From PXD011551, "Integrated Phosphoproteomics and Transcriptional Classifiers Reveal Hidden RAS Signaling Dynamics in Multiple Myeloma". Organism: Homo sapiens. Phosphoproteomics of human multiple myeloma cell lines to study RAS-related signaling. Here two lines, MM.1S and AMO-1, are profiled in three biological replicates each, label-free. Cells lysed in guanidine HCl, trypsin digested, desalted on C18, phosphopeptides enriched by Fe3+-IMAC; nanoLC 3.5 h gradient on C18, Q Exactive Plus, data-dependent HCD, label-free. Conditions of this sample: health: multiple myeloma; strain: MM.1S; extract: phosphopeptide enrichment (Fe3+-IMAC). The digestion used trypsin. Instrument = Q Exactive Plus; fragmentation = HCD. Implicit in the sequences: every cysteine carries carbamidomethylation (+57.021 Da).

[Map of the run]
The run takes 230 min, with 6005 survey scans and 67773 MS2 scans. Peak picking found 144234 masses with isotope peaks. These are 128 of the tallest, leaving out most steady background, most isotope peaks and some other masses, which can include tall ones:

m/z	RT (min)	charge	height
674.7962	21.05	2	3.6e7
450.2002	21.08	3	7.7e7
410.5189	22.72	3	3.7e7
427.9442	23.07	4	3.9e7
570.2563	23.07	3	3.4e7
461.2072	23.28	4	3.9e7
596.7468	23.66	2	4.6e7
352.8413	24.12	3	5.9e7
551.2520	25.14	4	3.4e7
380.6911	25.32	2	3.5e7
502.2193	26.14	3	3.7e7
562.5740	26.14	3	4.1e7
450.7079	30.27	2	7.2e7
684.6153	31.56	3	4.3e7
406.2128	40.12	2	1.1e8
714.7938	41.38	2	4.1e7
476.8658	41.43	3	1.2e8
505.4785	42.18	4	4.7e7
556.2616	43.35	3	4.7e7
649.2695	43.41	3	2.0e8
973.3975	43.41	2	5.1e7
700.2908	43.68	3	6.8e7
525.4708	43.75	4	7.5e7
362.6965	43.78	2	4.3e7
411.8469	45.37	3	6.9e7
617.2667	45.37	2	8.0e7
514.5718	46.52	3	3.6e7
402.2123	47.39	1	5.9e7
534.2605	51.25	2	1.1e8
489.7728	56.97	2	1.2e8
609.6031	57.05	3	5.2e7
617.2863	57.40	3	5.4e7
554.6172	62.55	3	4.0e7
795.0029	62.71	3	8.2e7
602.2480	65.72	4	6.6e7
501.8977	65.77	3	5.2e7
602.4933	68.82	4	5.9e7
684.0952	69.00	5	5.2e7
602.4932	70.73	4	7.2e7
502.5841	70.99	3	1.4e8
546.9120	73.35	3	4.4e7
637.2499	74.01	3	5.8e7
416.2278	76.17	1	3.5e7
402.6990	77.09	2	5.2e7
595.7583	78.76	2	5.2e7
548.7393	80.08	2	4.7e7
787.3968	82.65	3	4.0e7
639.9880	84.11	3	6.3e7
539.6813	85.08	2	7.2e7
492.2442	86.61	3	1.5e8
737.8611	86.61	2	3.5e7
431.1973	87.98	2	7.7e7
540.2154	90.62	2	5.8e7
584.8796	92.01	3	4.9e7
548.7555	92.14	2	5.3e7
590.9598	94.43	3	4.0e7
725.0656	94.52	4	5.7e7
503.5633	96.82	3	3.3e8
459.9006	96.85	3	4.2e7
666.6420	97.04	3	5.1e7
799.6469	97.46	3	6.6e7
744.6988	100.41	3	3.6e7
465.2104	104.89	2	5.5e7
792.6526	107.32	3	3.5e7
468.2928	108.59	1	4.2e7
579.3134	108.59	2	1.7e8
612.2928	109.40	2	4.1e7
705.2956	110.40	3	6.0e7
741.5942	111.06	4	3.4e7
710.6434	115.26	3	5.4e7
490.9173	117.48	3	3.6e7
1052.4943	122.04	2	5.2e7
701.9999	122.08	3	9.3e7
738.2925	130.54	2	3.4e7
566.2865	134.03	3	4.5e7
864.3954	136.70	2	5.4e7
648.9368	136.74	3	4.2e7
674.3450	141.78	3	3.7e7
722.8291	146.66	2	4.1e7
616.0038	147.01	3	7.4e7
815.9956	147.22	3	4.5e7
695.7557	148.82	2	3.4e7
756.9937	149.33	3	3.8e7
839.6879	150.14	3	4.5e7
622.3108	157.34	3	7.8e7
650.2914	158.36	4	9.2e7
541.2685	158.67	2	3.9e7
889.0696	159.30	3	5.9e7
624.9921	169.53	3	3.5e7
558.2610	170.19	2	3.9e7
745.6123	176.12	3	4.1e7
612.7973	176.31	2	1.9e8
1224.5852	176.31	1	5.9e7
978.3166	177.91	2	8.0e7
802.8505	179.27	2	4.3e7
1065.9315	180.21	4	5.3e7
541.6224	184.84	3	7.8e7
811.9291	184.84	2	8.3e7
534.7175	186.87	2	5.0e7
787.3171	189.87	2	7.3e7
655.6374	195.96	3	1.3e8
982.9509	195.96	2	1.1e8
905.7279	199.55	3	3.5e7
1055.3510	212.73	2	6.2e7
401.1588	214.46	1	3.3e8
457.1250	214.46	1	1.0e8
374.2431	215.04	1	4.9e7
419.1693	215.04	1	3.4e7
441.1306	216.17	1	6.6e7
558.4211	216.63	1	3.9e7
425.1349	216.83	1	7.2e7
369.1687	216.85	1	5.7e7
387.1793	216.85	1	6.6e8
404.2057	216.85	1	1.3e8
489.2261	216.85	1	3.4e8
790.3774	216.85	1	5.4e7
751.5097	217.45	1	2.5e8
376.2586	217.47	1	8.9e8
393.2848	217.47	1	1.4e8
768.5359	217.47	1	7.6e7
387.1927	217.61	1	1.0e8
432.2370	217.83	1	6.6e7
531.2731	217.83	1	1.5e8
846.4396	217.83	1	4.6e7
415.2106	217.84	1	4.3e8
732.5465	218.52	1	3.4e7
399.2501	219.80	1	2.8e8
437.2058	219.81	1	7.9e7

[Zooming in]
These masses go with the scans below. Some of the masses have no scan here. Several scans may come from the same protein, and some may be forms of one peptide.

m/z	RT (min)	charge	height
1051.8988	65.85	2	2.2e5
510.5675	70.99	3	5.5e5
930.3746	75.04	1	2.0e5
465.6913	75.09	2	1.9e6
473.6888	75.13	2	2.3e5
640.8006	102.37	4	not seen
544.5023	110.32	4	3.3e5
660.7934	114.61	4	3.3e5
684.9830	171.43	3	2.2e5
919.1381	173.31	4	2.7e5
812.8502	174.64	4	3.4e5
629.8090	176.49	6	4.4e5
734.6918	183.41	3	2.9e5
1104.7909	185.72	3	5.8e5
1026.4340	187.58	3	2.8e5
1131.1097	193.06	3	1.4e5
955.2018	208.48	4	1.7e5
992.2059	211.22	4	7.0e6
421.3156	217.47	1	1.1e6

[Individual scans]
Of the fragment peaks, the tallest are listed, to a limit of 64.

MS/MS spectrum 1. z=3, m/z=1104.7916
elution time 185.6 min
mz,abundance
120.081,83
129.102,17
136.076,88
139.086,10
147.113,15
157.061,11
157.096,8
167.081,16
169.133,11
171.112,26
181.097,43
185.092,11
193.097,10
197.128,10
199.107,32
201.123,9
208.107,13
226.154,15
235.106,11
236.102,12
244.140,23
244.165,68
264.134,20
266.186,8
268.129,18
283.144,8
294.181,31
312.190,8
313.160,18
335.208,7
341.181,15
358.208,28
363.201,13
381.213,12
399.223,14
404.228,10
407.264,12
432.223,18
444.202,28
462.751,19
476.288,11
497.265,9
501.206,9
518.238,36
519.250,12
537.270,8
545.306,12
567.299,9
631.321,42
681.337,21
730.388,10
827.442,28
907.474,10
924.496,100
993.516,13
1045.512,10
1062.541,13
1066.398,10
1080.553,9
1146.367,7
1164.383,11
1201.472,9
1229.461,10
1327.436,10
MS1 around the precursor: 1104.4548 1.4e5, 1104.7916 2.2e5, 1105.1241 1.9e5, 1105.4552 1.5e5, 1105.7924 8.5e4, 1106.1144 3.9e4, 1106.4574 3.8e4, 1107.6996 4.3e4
Leading candidate: RSS[+79.9663]MSSCGSSGYFSSSPTLSSS[+79.9663]PPVLCNPK selected as M+1
Match confidence: 45%
Other candidates: RS[+79.9663]SMSSCGSSGYFSSSPTLSSS[+79.9663]PPVLCNPK selected as M+1 (confidence 20%); RSSMSSCGS[+79.9663]SGYFSSSPTLSSS[+79.9663]PPVLCNPK selected as M+1 (confidence 5%); another sequence or form (confidence 30%)
Source protein: DEP domain-containing mTOR-interacting protein (DEPTOR, Q8TB45), if the peptide is right
Peak labels (best match): 924.496 -> y8 | 136.076 -> immonium Y | 120.081 -> immonium F | 244.165 -> y2 | 181.097 -> int. PT-18 | 631.321 -> y5 | 518.238 -> y4 | 199.107 -> int. PT | 294.181 -> int. PPV | 358.208 -> y3 | 827.442 -> y7 | 444.202 -> b4-98 | 171.112 -> int. PT-28 | 244.140 -> b2 | 681.337 -> int. PPVLCN | 462.751 -> y8^2 | 313.160 -> b3-98 | 129.102 -> y1-18 | 167.081 -> int. SP-18 | 226.154 -> y2-18 | 147.113 -> y1 | 341.181 -> y3-17 | 399.223 -> int. SPTL | 993.516 -> y9-98 | 407.264 -> int. PPVL | 1164.383 -> b11 | 235.106 -> int. FS | 185.092 -> int. SP | 169.133 -> int. PV-28 | 1229.461 -> b12-98 | 197.128 -> int. PV | 1066.398 -> b11-98 | 907.474 -> y8-17 | 1327.436 -> b12 | 730.388 -> y6 | 501.206 -> y4-17 | 497.265 -> y9-98^2 | 1080.553 -> y10-98 | 201.123 -> int. LS | 312.190 -> int. PTL | 157.096 -> int. SP-28 | 1146.367 -> b11-18

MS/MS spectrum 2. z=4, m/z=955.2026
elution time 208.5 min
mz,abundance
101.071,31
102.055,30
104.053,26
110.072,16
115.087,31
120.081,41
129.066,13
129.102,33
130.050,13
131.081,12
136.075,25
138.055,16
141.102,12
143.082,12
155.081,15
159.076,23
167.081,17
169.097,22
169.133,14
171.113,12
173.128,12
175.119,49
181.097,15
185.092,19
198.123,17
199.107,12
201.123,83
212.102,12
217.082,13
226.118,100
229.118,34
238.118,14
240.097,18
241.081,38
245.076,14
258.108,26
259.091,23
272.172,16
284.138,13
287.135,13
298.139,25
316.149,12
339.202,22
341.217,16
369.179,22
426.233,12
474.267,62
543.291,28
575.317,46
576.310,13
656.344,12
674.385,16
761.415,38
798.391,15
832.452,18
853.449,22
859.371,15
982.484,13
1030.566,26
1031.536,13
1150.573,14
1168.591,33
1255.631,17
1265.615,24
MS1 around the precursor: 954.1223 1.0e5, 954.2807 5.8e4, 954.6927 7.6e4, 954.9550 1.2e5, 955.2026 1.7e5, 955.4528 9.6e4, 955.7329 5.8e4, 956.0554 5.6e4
Leading candidate: DISAQEGAS[+79.9663]PASLMAMGTTSPQLSLSSSPTASVTPTTR selected as M+2
Match confidence: 20%
Other candidates: DISAQEGASPASLMAMGTTSPQLSLSSS[+79.9663]PTASVTPTTR selected as M+2 (confidence 10%); DISAQEGASPAS[+79.9663]LMAMGTTSPQLSLSSSPTASVTPTTR selected as M+2 (confidence 10%); DISAQEGASPASLMAMGTTS[+79.9663]PQLSLSSSPTASVTPTTR selected as M+2 (confidence 5%); another sequence or form (confidence 55%)
Source protein: Cytospin-A (SPECC1L, Q69YQ0), if the peptide is right
Peak labels (best match): 201.123 -> a2 | 474.267 -> y4 | 175.119 -> y1 | 575.317 -> y5 | 761.415 -> y7 | 229.118 -> b2 | 101.071 -> immonium Q | 102.055 -> immonium E | 104.053 -> immonium M | 258.108 -> int. EGA | 298.139 -> b3-18 | 339.202 -> int. PQL | 369.179 -> b4-18 | 832.452 -> y8 | 240.097 -> int. EGA-18 | 674.385 -> y6 | 287.135 -> int. SAQ | 316.149 -> b3 | 426.233 -> int. SPQL

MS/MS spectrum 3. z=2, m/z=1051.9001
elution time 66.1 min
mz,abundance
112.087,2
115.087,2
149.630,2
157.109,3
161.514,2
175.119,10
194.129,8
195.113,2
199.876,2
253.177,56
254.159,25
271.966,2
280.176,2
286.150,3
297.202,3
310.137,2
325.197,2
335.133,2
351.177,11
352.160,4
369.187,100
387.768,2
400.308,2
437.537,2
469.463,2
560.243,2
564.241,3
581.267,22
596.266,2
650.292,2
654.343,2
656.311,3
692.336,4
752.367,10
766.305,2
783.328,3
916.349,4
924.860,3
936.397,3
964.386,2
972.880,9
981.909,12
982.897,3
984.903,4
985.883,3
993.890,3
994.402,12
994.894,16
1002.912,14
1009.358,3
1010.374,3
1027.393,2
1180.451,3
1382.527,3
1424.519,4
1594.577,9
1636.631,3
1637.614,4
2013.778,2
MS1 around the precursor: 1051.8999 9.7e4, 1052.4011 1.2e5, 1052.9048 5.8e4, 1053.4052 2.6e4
Leading candidate: RPDPDS[+79.9663]DEDEDYERER
Match confidence: 50%
Other candidates: RPDPDSDEDEDY[+79.9663]ERER (confidence 40%)
Source protein: Splicing factor 45 (RBM17, Q96I25)
Peak labels (best match): 369.187 -> b3 | 254.159 -> b2 | 581.267 -> b5 | 1002.912 -> precursor-98^2 | 351.177 -> b3-18 | 752.367 -> y5 | 175.119 -> y1 | 352.160 -> b3-17 | 564.241 -> b5-17 | 157.109 -> y1-18 | 1636.631 -> y13-98 | 286.150 -> y2-18 | 924.860 -> y15-98^2 | 650.292 -> b6-98 | 112.087 -> immonium R-17 | 310.137 -> int. PDP

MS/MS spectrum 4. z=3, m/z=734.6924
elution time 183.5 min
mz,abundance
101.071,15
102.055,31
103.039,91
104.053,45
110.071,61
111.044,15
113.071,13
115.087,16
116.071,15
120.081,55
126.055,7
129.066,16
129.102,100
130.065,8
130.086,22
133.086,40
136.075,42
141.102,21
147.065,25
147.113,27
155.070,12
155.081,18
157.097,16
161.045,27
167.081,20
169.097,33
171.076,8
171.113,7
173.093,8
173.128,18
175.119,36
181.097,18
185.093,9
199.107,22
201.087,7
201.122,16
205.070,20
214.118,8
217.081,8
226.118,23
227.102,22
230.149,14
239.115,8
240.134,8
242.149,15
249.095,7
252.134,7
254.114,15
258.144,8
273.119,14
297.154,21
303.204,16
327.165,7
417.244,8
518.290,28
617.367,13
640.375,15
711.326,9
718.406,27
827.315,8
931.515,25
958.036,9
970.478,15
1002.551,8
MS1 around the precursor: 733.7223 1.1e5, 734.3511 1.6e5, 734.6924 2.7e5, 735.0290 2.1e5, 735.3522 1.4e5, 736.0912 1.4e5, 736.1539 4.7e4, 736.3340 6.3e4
Leading candidate: TKS[+79.9663]SDDLLAGMAGGVTVTNGVK selected as M+1
Match confidence: 50%
Other candidates: TKSS[+79.9663]DDLLAGMAGGVTVTNGVK selected as M+1 (confidence 40%); T[+79.9663]KSSDDLLAGMAGGVTVTNGVK selected as M+1 (confidence 10%)
Source protein: Cytospin-A (SPECC1L, Q69YQ0)
Peak labels (best match): 129.102 -> y1-18 | 104.053 -> immonium M | 518.290 -> y5 | 718.406 -> y7 | 147.113 -> y1 | 931.515 -> y10 | 130.086 -> y1-17 | 303.204 -> y3 | 970.478 -> b10-98 | 230.149 -> b2 | 617.367 -> y6 | 417.244 -> y4 | 827.315 -> b7 | 1002.551 -> y11

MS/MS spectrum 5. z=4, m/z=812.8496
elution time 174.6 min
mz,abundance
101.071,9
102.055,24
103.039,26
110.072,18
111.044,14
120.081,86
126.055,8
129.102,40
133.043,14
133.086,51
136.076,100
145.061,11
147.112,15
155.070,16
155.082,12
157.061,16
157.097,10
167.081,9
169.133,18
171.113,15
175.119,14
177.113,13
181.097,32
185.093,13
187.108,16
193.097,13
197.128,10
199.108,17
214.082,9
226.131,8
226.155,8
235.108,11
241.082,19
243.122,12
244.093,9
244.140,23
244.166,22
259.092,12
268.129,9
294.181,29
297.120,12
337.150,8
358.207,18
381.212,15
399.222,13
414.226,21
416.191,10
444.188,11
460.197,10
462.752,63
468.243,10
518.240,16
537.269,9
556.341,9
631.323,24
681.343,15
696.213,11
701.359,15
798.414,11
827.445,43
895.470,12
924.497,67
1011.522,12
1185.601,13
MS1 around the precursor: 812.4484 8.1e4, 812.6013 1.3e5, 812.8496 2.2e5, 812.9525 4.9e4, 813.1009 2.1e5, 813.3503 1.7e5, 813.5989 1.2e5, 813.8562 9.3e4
Leading candidate: RSS[+79.9663]M[+15.9949]SSCGSSGYFSSSPTLSSSPPVLCNPK selected as M+1
Match confidence: 20%
Other candidates: RS[+79.9663]SM[+15.9949]SSCGSSGYFSSSPTLSSSPPVLCNPK selected as M+1 (confidence 10%); RSSM[+15.9949]SSCGSSGYFSSS[+79.9663]PTLSSSPPVLCNPK selected as M+1 (confidence 10%); RSSM[+15.9949]S[+79.9663]SCGSSGYFSSSPTLSSSPPVLCNPK selected as M+1 (confidence 10%); another sequence or form (confidence 50%)
Source protein: DEP domain-containing mTOR-interacting protein (DEPTOR, Q8TB45), if the peptide is right
Peak labels (best match): 136.076 -> immonium Y | 120.081 -> immonium F | 924.497 -> y8 | 462.752 -> y8^2 | 827.445 -> y7 | 129.102 -> y1-18 | 181.097 -> int. PT-18 | 294.181 -> int. PPV | 631.323 -> y5 | 244.140 -> b2 | 244.166 -> y2 | 414.226 -> y7^2 | 169.133 -> int. PV-28 | 358.207 -> y3 | 199.108 -> int. PT | 518.240 -> y4 | 147.112 -> y1 | 681.343 -> int. PPVLCN | 171.113 -> int. PT-28 | 381.212 -> int. SPPV | 133.043 -> immonium C(cam) | 399.222 -> int. SPTL | 1185.601 -> y11 | 185.093 -> int. SP | 1011.522 -> y9 | 235.108 -> int. FS | 145.061 -> int. GS | 197.128 -> int. PV | 157.097 -> int. SP-28 | 460.197 -> b4-98 | 167.081 -> int. SP-18 | 226.155 -> y2-18 | 226.131 -> b2-18

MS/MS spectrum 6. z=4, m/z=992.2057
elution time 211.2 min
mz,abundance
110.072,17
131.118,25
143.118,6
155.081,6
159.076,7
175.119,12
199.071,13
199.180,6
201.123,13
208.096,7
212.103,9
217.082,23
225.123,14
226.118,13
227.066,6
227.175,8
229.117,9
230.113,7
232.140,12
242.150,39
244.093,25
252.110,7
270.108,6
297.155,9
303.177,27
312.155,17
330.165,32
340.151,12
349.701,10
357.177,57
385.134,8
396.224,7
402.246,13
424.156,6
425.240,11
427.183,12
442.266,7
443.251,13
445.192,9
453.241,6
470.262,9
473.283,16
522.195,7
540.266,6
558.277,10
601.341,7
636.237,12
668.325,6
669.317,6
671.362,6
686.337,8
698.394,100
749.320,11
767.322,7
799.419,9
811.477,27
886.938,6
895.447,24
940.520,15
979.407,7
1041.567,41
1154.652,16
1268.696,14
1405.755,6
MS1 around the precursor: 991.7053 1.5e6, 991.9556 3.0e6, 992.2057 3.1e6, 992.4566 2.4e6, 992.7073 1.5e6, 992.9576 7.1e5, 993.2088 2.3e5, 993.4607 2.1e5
Leading candidate: unknown

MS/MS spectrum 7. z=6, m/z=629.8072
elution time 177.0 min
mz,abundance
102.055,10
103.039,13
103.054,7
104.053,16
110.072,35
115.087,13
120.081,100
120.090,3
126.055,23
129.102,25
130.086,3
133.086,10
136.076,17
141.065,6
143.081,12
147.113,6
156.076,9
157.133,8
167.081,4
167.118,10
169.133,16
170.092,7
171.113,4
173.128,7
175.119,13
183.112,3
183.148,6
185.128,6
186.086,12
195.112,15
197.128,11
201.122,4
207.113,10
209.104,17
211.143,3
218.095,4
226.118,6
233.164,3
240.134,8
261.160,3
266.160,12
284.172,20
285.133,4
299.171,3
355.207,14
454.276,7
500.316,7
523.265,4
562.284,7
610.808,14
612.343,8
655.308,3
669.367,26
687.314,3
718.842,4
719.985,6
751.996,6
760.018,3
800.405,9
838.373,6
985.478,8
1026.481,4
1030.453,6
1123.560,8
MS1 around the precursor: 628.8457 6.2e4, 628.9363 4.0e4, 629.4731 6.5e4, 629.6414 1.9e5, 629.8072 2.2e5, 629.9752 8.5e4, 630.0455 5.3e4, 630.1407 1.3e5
Leading candidate: AAIPPPVYEEQDRPRSPTGPSNS[+79.9663]FLANMGGTVAHK selected as M+2
Match confidence: 40%
Other candidates: AAIPPPVYEEQDRPRS[+79.9663]PTGPSNSFLANMGGTVAHK selected as M+2 (confidence 35%); AAIPPPVYEEQDRPRSPTGPS[+79.9663]NSFLANMGGTVAHK selected as M+2 (confidence 10%); AAIPPPVYEEQDRPRSPT[+79.9663]GPSNSFLANMGGTVAHK selected as M+2 (confidence 5%); another sequence or form (confidence 10%)
Source protein: Splicing factor 45 (RBM17, Q96I25)
Peak labels (best match): 120.081 -> immonium F | 110.072 -> immonium H | 669.367 -> y7 | 129.102 -> y1-18 | 284.172 -> y2 | 136.076 -> immonium Y | 209.104 -> int. AH | 104.053 -> immonium M | 169.133 -> int. PV-28 | 195.112 -> int. PP | 355.207 -> y3 | 115.087 -> a2 | 266.160 -> y2-18 | 143.081 -> b2 | 186.086 -> int. AN | 197.128 -> int. PV | 167.118 -> int. PP-28 | 102.055 -> immonium E | 800.405 -> y8 | 1123.560 -> b21^2 | 157.133 -> int. AI-28 | 985.478 -> y10 | 612.343 -> y6 | 173.128 -> int. TV-28 | 454.276 -> y4 | 147.113 -> y1 | 183.148 -> int. IP-28 | 185.128 -> int. AI | 201.122 -> int. TV | 171.113 -> int. VA | 211.143 -> int. IP | 299.171 -> int. LAN | 233.164 -> int. FL-28 | 183.112 -> int. TV-18 | 130.086 -> y1-17 | 261.160 -> int. FL

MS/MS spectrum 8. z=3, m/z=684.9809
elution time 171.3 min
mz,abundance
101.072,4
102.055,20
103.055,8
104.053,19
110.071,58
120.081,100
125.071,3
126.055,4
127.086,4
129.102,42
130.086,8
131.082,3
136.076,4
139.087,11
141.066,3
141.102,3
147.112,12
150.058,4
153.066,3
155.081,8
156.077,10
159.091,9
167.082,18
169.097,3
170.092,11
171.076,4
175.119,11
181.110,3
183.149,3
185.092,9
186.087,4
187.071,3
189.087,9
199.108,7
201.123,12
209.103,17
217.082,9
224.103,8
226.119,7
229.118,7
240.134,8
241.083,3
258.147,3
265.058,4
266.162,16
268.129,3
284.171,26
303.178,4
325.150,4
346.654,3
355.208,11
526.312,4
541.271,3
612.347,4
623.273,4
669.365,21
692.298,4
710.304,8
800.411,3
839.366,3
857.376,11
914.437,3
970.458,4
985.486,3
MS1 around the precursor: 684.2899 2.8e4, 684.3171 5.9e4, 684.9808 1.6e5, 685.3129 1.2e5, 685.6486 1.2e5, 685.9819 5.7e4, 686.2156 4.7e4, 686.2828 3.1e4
Leading candidate: S[+79.9663]PTGPSNSFLANMGGTVAHK
Match confidence: 95%
Source protein: Splicing factor 45 (RBM17, Q96I25)
Peak labels: 120.081 -> immonium F | 110.071 -> immonium H | 129.102 -> y1-18 | 284.171 -> y2 | 669.365 -> y7 | 104.053 -> immonium M | 167.082 -> b2-98 | 209.103 -> int. AH | 266.162 -> y2-18 | 147.112 -> y1 | 201.123 -> int. TV | 857.376 -> b9-98 | 355.208 -> y3 | 185.092 -> int. PS | 710.304 -> b8-98 | 155.081 -> int. GP | 130.086 -> y1-17 | 199.108 -> int. PT | 265.058 -> b2 | 186.087 -> int. AN | 325.150 -> b4-98 | 970.458 -> b10-98 | 623.273 -> b7-98 | 127.086 -> int. GP-28 | 612.347 -> y6 | 268.129 -> b3-98 | 800.411 -> y8 | 985.486 -> y10 | 181.110 -> int. AH-28 | 541.271 -> y11-17^2

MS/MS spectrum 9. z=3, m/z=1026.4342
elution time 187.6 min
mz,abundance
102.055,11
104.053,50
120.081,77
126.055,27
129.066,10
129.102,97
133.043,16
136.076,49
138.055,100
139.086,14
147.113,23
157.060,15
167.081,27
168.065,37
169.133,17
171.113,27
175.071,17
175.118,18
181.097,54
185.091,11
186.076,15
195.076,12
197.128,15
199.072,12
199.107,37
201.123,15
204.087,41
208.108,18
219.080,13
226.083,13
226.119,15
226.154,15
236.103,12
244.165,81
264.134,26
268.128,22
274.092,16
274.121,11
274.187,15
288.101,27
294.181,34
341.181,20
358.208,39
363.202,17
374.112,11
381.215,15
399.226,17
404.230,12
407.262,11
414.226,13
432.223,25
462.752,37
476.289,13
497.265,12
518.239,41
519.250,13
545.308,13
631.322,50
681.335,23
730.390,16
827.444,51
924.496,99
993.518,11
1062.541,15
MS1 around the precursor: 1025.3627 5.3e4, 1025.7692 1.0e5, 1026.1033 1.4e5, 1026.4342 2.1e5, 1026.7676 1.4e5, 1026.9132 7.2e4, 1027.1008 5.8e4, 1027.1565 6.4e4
Leading candidate: SSMSSCGSSGYFSSSPTLSSS[+79.9663]PPVLCNPK selected as M+2
Match confidence: 40%
Other candidates: SSMSSCGSSGYFSSSPTLS[+79.9663]SSPPVLCNPK selected as M+2 (confidence 10%); SSMSSCGSSGYFSSS[+79.9663]PTLSSSPPVLCNPK selected as M+2 (confidence 5%); SSMSS[+79.9663]CGSSGYFSSSPTLSSSPPVLCNPK selected as M+2 (confidence 5%); another sequence or form (confidence 40%)
Source protein: DEP domain-containing mTOR-interacting protein (DEPTOR, Q8TB45), if the peptide is right
Peak labels (best match): 924.496 -> y8 | 129.102 -> y1-18 | 244.165 -> y2 | 120.081 -> immonium F | 181.097 -> int. PT-18 | 827.444 -> y7 | 104.053 -> immonium M | 631.322 -> y5 | 136.076 -> immonium Y | 518.239 -> y4 | 358.208 -> y3 | 462.752 -> y8^2 | 199.107 -> int. PT | 294.181 -> int. PPV | 171.113 -> int. PT-28 | 167.081 -> int. SP-18 | 288.101 -> b3-18 | 147.113 -> y1 | 681.335 -> int. PPVLCN | 341.181 -> y3-17 | 399.226 -> int. SPTL | 175.071 -> b2 | 169.133 -> int. PV-28 | 133.043 -> immonium C(cam) | 730.390 -> y6 | 201.123 -> int. LS | 197.128 -> int. PV | 157.060 -> b2-18 | 226.154 -> y2-18 | 414.226 -> y7^2 | 219.080 -> int. SM | 497.265 -> y9-98^2 | 185.091 -> int. SP | 407.262 -> int. PPVL | 993.518 -> y9-98 | 274.121 -> int. LC

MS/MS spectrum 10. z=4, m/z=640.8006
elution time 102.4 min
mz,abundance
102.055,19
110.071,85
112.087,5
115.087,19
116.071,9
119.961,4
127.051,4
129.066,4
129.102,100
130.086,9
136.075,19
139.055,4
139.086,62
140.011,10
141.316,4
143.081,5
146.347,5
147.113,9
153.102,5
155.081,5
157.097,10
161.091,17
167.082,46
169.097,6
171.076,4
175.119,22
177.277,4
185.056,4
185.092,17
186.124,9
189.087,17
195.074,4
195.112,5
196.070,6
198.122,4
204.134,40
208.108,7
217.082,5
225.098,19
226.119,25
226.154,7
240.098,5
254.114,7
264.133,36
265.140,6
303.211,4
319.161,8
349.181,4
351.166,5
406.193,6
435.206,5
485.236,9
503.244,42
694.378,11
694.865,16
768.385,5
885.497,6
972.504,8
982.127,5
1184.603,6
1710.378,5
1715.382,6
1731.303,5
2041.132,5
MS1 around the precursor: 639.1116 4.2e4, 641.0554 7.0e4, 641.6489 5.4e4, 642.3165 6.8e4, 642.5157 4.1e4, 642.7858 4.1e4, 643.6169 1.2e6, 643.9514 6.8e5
Leading candidate: TSSPPSSPQHS[+79.9663]PALRDFGKPSDGK
Match confidence: 30%
Other candidates: TSSPPSS[+79.9663]PQHSPALRDFGKPSDGK (confidence 25%); TSS[+79.9663]PPSSPQHSPALRDFGKPSDGK (confidence 25%); TSSPPS[+79.9663]SPQHSPALRDFGKPSDGK (confidence 5%)
Source protein: PR domain zinc finger protein 2 (PRDM2, Q13029)
Peak labels (best match): 129.102 -> y1-18 | 110.071 -> immonium H | 503.244 -> y5 | 204.134 -> y2 | 189.087 -> b2 | 161.091 -> a2 | 186.124 -> y2-18 | 130.086 -> y1-17 | 147.113 -> y1 | 485.236 -> y5-18 | 319.161 -> y3 | 406.193 -> y4 | 112.087 -> immonium R-17 | 171.076 -> b2-18

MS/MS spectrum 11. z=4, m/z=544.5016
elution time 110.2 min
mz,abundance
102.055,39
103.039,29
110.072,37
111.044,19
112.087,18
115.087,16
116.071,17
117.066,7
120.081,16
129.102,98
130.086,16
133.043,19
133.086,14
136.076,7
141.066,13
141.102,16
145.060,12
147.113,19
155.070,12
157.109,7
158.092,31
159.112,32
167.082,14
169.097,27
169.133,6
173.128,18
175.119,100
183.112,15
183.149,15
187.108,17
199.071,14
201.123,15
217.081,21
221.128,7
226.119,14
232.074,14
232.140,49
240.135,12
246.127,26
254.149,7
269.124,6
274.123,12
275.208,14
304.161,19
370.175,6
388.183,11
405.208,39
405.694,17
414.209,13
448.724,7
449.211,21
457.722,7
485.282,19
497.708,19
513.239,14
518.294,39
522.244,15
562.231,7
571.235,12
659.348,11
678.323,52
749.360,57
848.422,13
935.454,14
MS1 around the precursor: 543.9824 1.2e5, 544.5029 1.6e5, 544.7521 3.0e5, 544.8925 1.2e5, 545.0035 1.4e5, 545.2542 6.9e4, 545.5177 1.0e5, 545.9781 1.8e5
Leading candidate: S[+79.9663]RKGSSGNASEVSVACLTER
Match confidence: 50%
Other candidates: SRKGS[+79.9663]SGNASEVSVACLTER (confidence 25%); SRKGSS[+79.9663]GNASEVSVACLTER (confidence 20%)
Source protein: Cytospin-A (SPECC1L, Q69YQ0)
Peak labels (best match): 175.119 -> y1 | 749.360 -> y6 | 678.323 -> y5 | 405.208 -> y3 | 518.294 -> y4 | 102.055 -> immonium E | 158.092 -> y1-17 | 497.708 -> b10-18^2 | 133.043 -> immonium C(cam) | 304.161 -> y2 | 112.087 -> immonium R-17 | 522.244 -> b11-98^2 | 935.454 -> y8 | 848.422 -> y7 | 414.209 -> b9-98^2 | 571.235 -> b11^2 | 388.183 -> y3-17 | 157.109 -> y1-18 | 457.722 -> b10-98^2 | 562.231 -> b11-18^2

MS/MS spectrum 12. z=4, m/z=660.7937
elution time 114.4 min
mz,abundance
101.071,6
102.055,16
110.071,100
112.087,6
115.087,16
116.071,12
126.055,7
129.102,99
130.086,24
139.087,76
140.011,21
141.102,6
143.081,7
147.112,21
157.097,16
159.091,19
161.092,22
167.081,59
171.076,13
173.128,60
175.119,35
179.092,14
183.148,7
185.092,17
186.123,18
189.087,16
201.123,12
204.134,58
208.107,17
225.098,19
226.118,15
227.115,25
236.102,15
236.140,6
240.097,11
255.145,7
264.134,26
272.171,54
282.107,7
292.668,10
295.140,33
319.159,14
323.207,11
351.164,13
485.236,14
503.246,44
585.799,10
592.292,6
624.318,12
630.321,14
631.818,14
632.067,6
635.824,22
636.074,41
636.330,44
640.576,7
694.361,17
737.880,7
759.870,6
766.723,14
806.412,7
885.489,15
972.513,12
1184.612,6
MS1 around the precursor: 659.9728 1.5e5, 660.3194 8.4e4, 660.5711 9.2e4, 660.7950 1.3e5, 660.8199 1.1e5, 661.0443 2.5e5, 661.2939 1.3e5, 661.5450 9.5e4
Leading candidate: TSS[+79.9663]PPSS[+79.9663]PQHSPALRDFGKPSDGK
Match confidence: 50%
Other candidates: TSSPPS[+79.9663]S[+79.9663]PQHSPALRDFGKPSDGK (confidence 20%); TSS[+79.9663]PPS[+79.9663]SPQHSPALRDFGKPSDGK (confidence 10%); another sequence or form (confidence 20%)
Source protein: PR domain zinc finger protein 2 (PRDM2, Q13029), if the peptide is right
Peak labels (best match): 110.071 -> immonium H | 129.102 -> y1-18 | 204.134 -> y2 | 503.246 -> y5 | 130.086 -> y1-17 | 161.092 -> a2 | 147.112 -> y1 | 186.123 -> y2-18 | 694.361 -> y13^2 | 189.087 -> b2 | 319.159 -> y3 | 485.236 -> y5-18 | 171.076 -> b2-18 | 806.412 -> y15^2 | 737.880 -> y14^2 | 101.071 -> immonium Q | 112.087 -> immonium R-17

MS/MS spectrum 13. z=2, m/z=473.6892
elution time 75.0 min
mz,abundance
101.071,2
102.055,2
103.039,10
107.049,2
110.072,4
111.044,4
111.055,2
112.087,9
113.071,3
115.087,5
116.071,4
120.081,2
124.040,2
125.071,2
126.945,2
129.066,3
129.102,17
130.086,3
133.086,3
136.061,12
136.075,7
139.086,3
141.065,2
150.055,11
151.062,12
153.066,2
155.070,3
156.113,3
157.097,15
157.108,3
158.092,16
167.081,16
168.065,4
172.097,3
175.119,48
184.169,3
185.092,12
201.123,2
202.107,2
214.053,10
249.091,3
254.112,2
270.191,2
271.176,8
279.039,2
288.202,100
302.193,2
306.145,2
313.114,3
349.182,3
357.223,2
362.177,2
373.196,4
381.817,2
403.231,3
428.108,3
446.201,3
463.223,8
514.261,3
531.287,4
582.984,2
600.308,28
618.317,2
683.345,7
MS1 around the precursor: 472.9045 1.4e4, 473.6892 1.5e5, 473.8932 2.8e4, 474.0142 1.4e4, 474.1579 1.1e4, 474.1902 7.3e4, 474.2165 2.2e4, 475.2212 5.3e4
Leading candidate: TM[+15.9949]S[+79.9663]QDLR
Match confidence: 90%
Other candidates: T[+79.9663]M[+15.9949]SQDLR (confidence 5%)
Source protein: Rho GTPase-activating protein 25 (ARHGAP25, P42331)
Peak labels (best match): 288.202 -> y2 | 175.119 -> y1 | 600.308 -> y5-98 | 158.092 -> y1-17 | 185.092 -> b2-64 | 112.087 -> immonium R-17 | 271.176 -> y2-17 | 531.287 -> y4 | 514.261 -> y4-17 | 403.231 -> y3 | 157.108 -> y1-18 | 249.091 -> b2 | 270.191 -> y2-18 | 101.071 -> immonium Q

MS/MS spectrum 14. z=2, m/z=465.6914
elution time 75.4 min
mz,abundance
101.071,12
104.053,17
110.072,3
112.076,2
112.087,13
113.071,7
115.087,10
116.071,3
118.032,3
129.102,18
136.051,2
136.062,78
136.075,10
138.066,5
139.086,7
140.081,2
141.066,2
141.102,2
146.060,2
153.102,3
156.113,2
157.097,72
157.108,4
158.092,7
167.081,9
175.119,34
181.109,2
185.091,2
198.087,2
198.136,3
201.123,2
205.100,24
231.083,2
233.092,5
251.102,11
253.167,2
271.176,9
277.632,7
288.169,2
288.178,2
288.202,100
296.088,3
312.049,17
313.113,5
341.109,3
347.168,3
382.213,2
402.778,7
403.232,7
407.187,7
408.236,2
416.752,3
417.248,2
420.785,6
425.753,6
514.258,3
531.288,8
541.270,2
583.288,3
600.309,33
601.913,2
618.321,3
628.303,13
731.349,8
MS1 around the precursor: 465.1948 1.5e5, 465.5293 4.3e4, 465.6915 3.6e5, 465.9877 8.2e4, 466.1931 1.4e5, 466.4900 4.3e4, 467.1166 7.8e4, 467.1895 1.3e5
Against scan 13, this peptide measures about 16.00 Da lighter. Shared peaks include that scan's y1, y2, y3 and y4.
Leading candidate: TMS[+79.9663]QDLR
Match confidence: 95%
Source protein: Rho GTPase-activating protein 25 (ARHGAP25, P42331)
Peak labels: 288.202 -> y2 | 175.119 -> y1 | 600.309 -> y5-98 | 205.100 -> a2 | 104.053 -> immonium M | 112.087 -> immonium R-17 | 101.071 -> immonium Q | 271.176 -> y2-17 | 531.288 -> y4 | 731.349 -> y6-98 | 158.092 -> y1-17 | 403.232 -> y3 | 157.108 -> y1-18 | 514.258 -> y4-17

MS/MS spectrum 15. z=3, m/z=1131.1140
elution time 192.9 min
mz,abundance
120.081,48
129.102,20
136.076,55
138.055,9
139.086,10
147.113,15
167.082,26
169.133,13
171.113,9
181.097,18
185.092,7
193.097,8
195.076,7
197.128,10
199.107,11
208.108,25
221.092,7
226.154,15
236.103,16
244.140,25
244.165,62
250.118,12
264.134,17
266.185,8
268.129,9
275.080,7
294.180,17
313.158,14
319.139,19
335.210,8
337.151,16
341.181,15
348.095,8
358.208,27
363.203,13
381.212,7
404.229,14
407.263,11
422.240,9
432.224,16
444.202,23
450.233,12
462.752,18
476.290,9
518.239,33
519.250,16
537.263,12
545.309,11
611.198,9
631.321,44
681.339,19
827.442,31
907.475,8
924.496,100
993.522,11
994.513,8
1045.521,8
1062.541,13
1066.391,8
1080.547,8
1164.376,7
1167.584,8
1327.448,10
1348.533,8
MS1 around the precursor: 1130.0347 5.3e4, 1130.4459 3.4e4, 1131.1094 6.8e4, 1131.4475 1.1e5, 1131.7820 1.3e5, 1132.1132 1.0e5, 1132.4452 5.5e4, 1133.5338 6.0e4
Leading candidate: RSS[+79.9663]MSSCGSSGYFS[+79.9663]SSPTLSSS[+79.9663]PPVLCNPK
Match confidence: 35%
Other candidates: RSS[+79.9663]MSSCGSSGYFSSS[+79.9663]PTLSS[+79.9663]SPPVLCNPK (confidence 25%); RSS[+79.9663]MSSCGSSGYFS[+79.9663]SSPTLSS[+79.9663]SPPVLCNPK (confidence 5%); RSS[+79.9663]MSSCGSSGYFSS[+79.9663]SPTLSS[+79.9663]SPPVLCNPK (confidence 5%); another sequence or form (confidence 30%)
Source protein: DEP domain-containing mTOR-interacting protein (DEPTOR, Q8TB45), if the peptide is right
Peak labels (best match): 924.496 -> y8 | 244.165 -> y2 | 136.076 -> immonium Y | 120.081 -> immonium F | 631.321 -> y5 | 518.239 -> y4 | 827.442 -> y7 | 358.208 -> y3 | 167.082 -> int. SP-18 | 244.140 -> b2 | 444.202 -> b4-98 | 129.102 -> y1-18 | 681.339 -> int. PPVLCN | 181.097 -> int. PT-18 | 462.752 -> y8^2 | 294.180 -> int. PPV | 341.181 -> y3-17 | 147.113 -> y1 | 226.154 -> y2-18 | 313.158 -> b3-98 | 169.133 -> int. PV-28 | 993.522 -> y9-98 | 199.107 -> int. PT | 407.263 -> int. PPVL | 1327.448 -> b12 | 197.128 -> int. PV | 171.113 -> int. PT-28 | 611.198 -> b5-18 | 193.097 -> int. GY-28 | 907.475 -> y8-17 | 1080.547 -> y10-98 | 1167.584 -> y11-98 | 275.080 -> int. CN | 185.092 -> int. SP | 1164.376 -> b11 | 221.092 -> int. GY

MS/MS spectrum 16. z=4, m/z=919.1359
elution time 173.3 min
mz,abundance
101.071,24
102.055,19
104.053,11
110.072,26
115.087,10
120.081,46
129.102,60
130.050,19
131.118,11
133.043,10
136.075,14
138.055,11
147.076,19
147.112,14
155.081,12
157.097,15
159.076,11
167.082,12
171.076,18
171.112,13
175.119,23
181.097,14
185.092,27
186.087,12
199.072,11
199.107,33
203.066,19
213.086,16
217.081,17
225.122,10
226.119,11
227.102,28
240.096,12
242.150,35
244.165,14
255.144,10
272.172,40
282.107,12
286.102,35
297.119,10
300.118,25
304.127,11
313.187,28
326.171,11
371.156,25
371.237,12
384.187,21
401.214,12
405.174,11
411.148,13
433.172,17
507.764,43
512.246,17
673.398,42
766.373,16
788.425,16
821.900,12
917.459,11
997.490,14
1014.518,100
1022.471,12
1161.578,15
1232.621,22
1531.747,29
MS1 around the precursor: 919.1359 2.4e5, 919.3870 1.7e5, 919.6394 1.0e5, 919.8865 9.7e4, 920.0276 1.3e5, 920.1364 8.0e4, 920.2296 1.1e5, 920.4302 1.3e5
Leading candidate: TDSFSSMTSDSDTTS[+79.9663]PTGQQPSDAFPEDSSKVPR selected as M+1
Match confidence: 25%
Other candidates: TDS[+79.9663]FSSMTSDSDTTSPTGQQPSDAFPEDSSKVPR selected as M+1 (confidence 15%); TDSFSS[+79.9663]MTSDSDTTSPTGQQPSDAFPEDSSKVPR selected as M+1 (confidence 10%); TDSFSSMTS[+79.9663]DSDTTSPTGQQPSDAFPEDSSKVPR selected as M+1 (confidence 10%); another sequence or form (confidence 40%)
Source protein: Rho GTPase-activating protein 25 (ARHGAP25, P42331), if the peptide is right
Peak labels (best match): 1014.518 -> y9 | 120.081 -> immonium F | 507.764 -> y9^2 | 673.398 -> y6 | 272.172 -> y2 | 286.102 -> b3-18 | 199.107 -> int. PT | 1531.747 -> y14 | 227.102 -> int. PE | 185.092 -> int. PS | 371.156 -> int. PSDA | 300.118 -> int. PSD | 101.071 -> immonium Q | 175.119 -> y1 | 1232.621 -> y11 | 384.187 -> int. PTGQ | 203.066 -> int. DS | 102.055 -> immonium E | 512.246 -> int. PTGQQ | 433.172 -> b4-18 | 217.081 -> b2 | 766.373 -> y14^2 | 788.425 -> y7 | 1161.578 -> y10 | 157.097 -> int. PS-28 | 181.097 -> int. PT-18 | 997.490 -> y9-17 | 171.112 -> int. PT-28 | 371.237 -> y3 | 186.087 -> int. GQ | 821.900 -> y15-17^2 | 167.082 -> int. PS-18 | 282.107 -> int. PSD-18 | 199.072 -> b2-18 | 104.053 -> immonium M | 226.119 -> int. QP | 917.459 -> y8 | 159.076 -> int. TG | 255.144 -> y2-17

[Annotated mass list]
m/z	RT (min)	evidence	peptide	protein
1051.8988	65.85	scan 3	RPDPDS[+79.9663]DEDEDYERER (site uncertain)	RBM17
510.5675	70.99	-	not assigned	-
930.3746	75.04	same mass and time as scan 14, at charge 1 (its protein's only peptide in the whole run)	TMS[+79.9663]QDLR	ARHGAP25 (rests on one peptide)
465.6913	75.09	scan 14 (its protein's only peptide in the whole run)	TMS[+79.9663]QDLR	ARHGAP25 (rests on one peptide)
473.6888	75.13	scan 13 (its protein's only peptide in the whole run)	TM[+15.9949]S[+79.9663]QDLR (site uncertain)	ARHGAP25 (rests on one peptide)
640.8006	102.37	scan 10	TSSPPSSPQHS[+79.9663]PALRDFGKPSDGK (site uncertain)	PRDM2
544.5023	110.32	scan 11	S[+79.9663]RKGSSGNASEVSVACLTER (site uncertain)	SPECC1L
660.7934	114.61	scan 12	TSS[+79.9663]PPSS[+79.9663]PQHSPALRDFGKPSDGK (only a guess)	PRDM2, if the peptide is right
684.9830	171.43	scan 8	S[+79.9663]PTGPSNSFLANMGGTVAHK	RBM17
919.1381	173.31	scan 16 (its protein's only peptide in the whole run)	TDSFSSMTSDSDTTS[+79.9663]PTGQQPSDAFPEDSSKVPR selected as M+1 (only a guess)	ARHGAP25, if the peptide is right (rests on one peptide)
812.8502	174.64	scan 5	RSS[+79.9663]M[+15.9949]SSCGSSGYFSSSPTLSSSPPVLCNPK selected as M+1 (only a guess)	DEPTOR, if the peptide is right
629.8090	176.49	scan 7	AAIPPPVYEEQDRPRSPTGPSNS[+79.9663]FLANMGGTVAHK selected as M+2 (site uncertain)	RBM17
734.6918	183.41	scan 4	TKS[+79.9663]SDDLLAGMAGGVTVTNGVK selected as M+1 (site uncertain)	SPECC1L
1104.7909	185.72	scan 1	RSS[+79.9663]MSSCGSSGYFSSSPTLSSS[+79.9663]PPVLCNPK selected as M+1 (only a guess)	DEPTOR, if the peptide is right
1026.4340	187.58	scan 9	SSMSSCGSSGYFSSSPTLSSS[+79.9663]PPVLCNPK selected as M+2 (only a guess)	DEPTOR, if the peptide is right
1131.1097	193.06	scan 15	RSS[+79.9663]MSSCGSSGYFS[+79.9663]SSPTLSSS[+79.9663]PPVLCNPK (only a guess)	DEPTOR, if the peptide is right
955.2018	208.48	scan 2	DISAQEGAS[+79.9663]PASLMAMGTTSPQLSLSSSPTASVTPTTR selected as M+2 (only a guess)	SPECC1L, if the peptide is right
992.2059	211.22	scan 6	not assigned	-
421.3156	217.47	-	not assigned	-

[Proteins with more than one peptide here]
- Scans 3, 7 and 8: 3 peptides of Splicing factor 45 (RBM17, Q96I25). These scans cover residues 150-165 and 207-241 of its 401 residues.
- Scans 4 and 11: 2 peptides of Cytospin-A (SPECC1L, Q69YQ0). These scans cover residues 52-73 and 380-399 of its 1117 residues. Scan 2 may belong here too.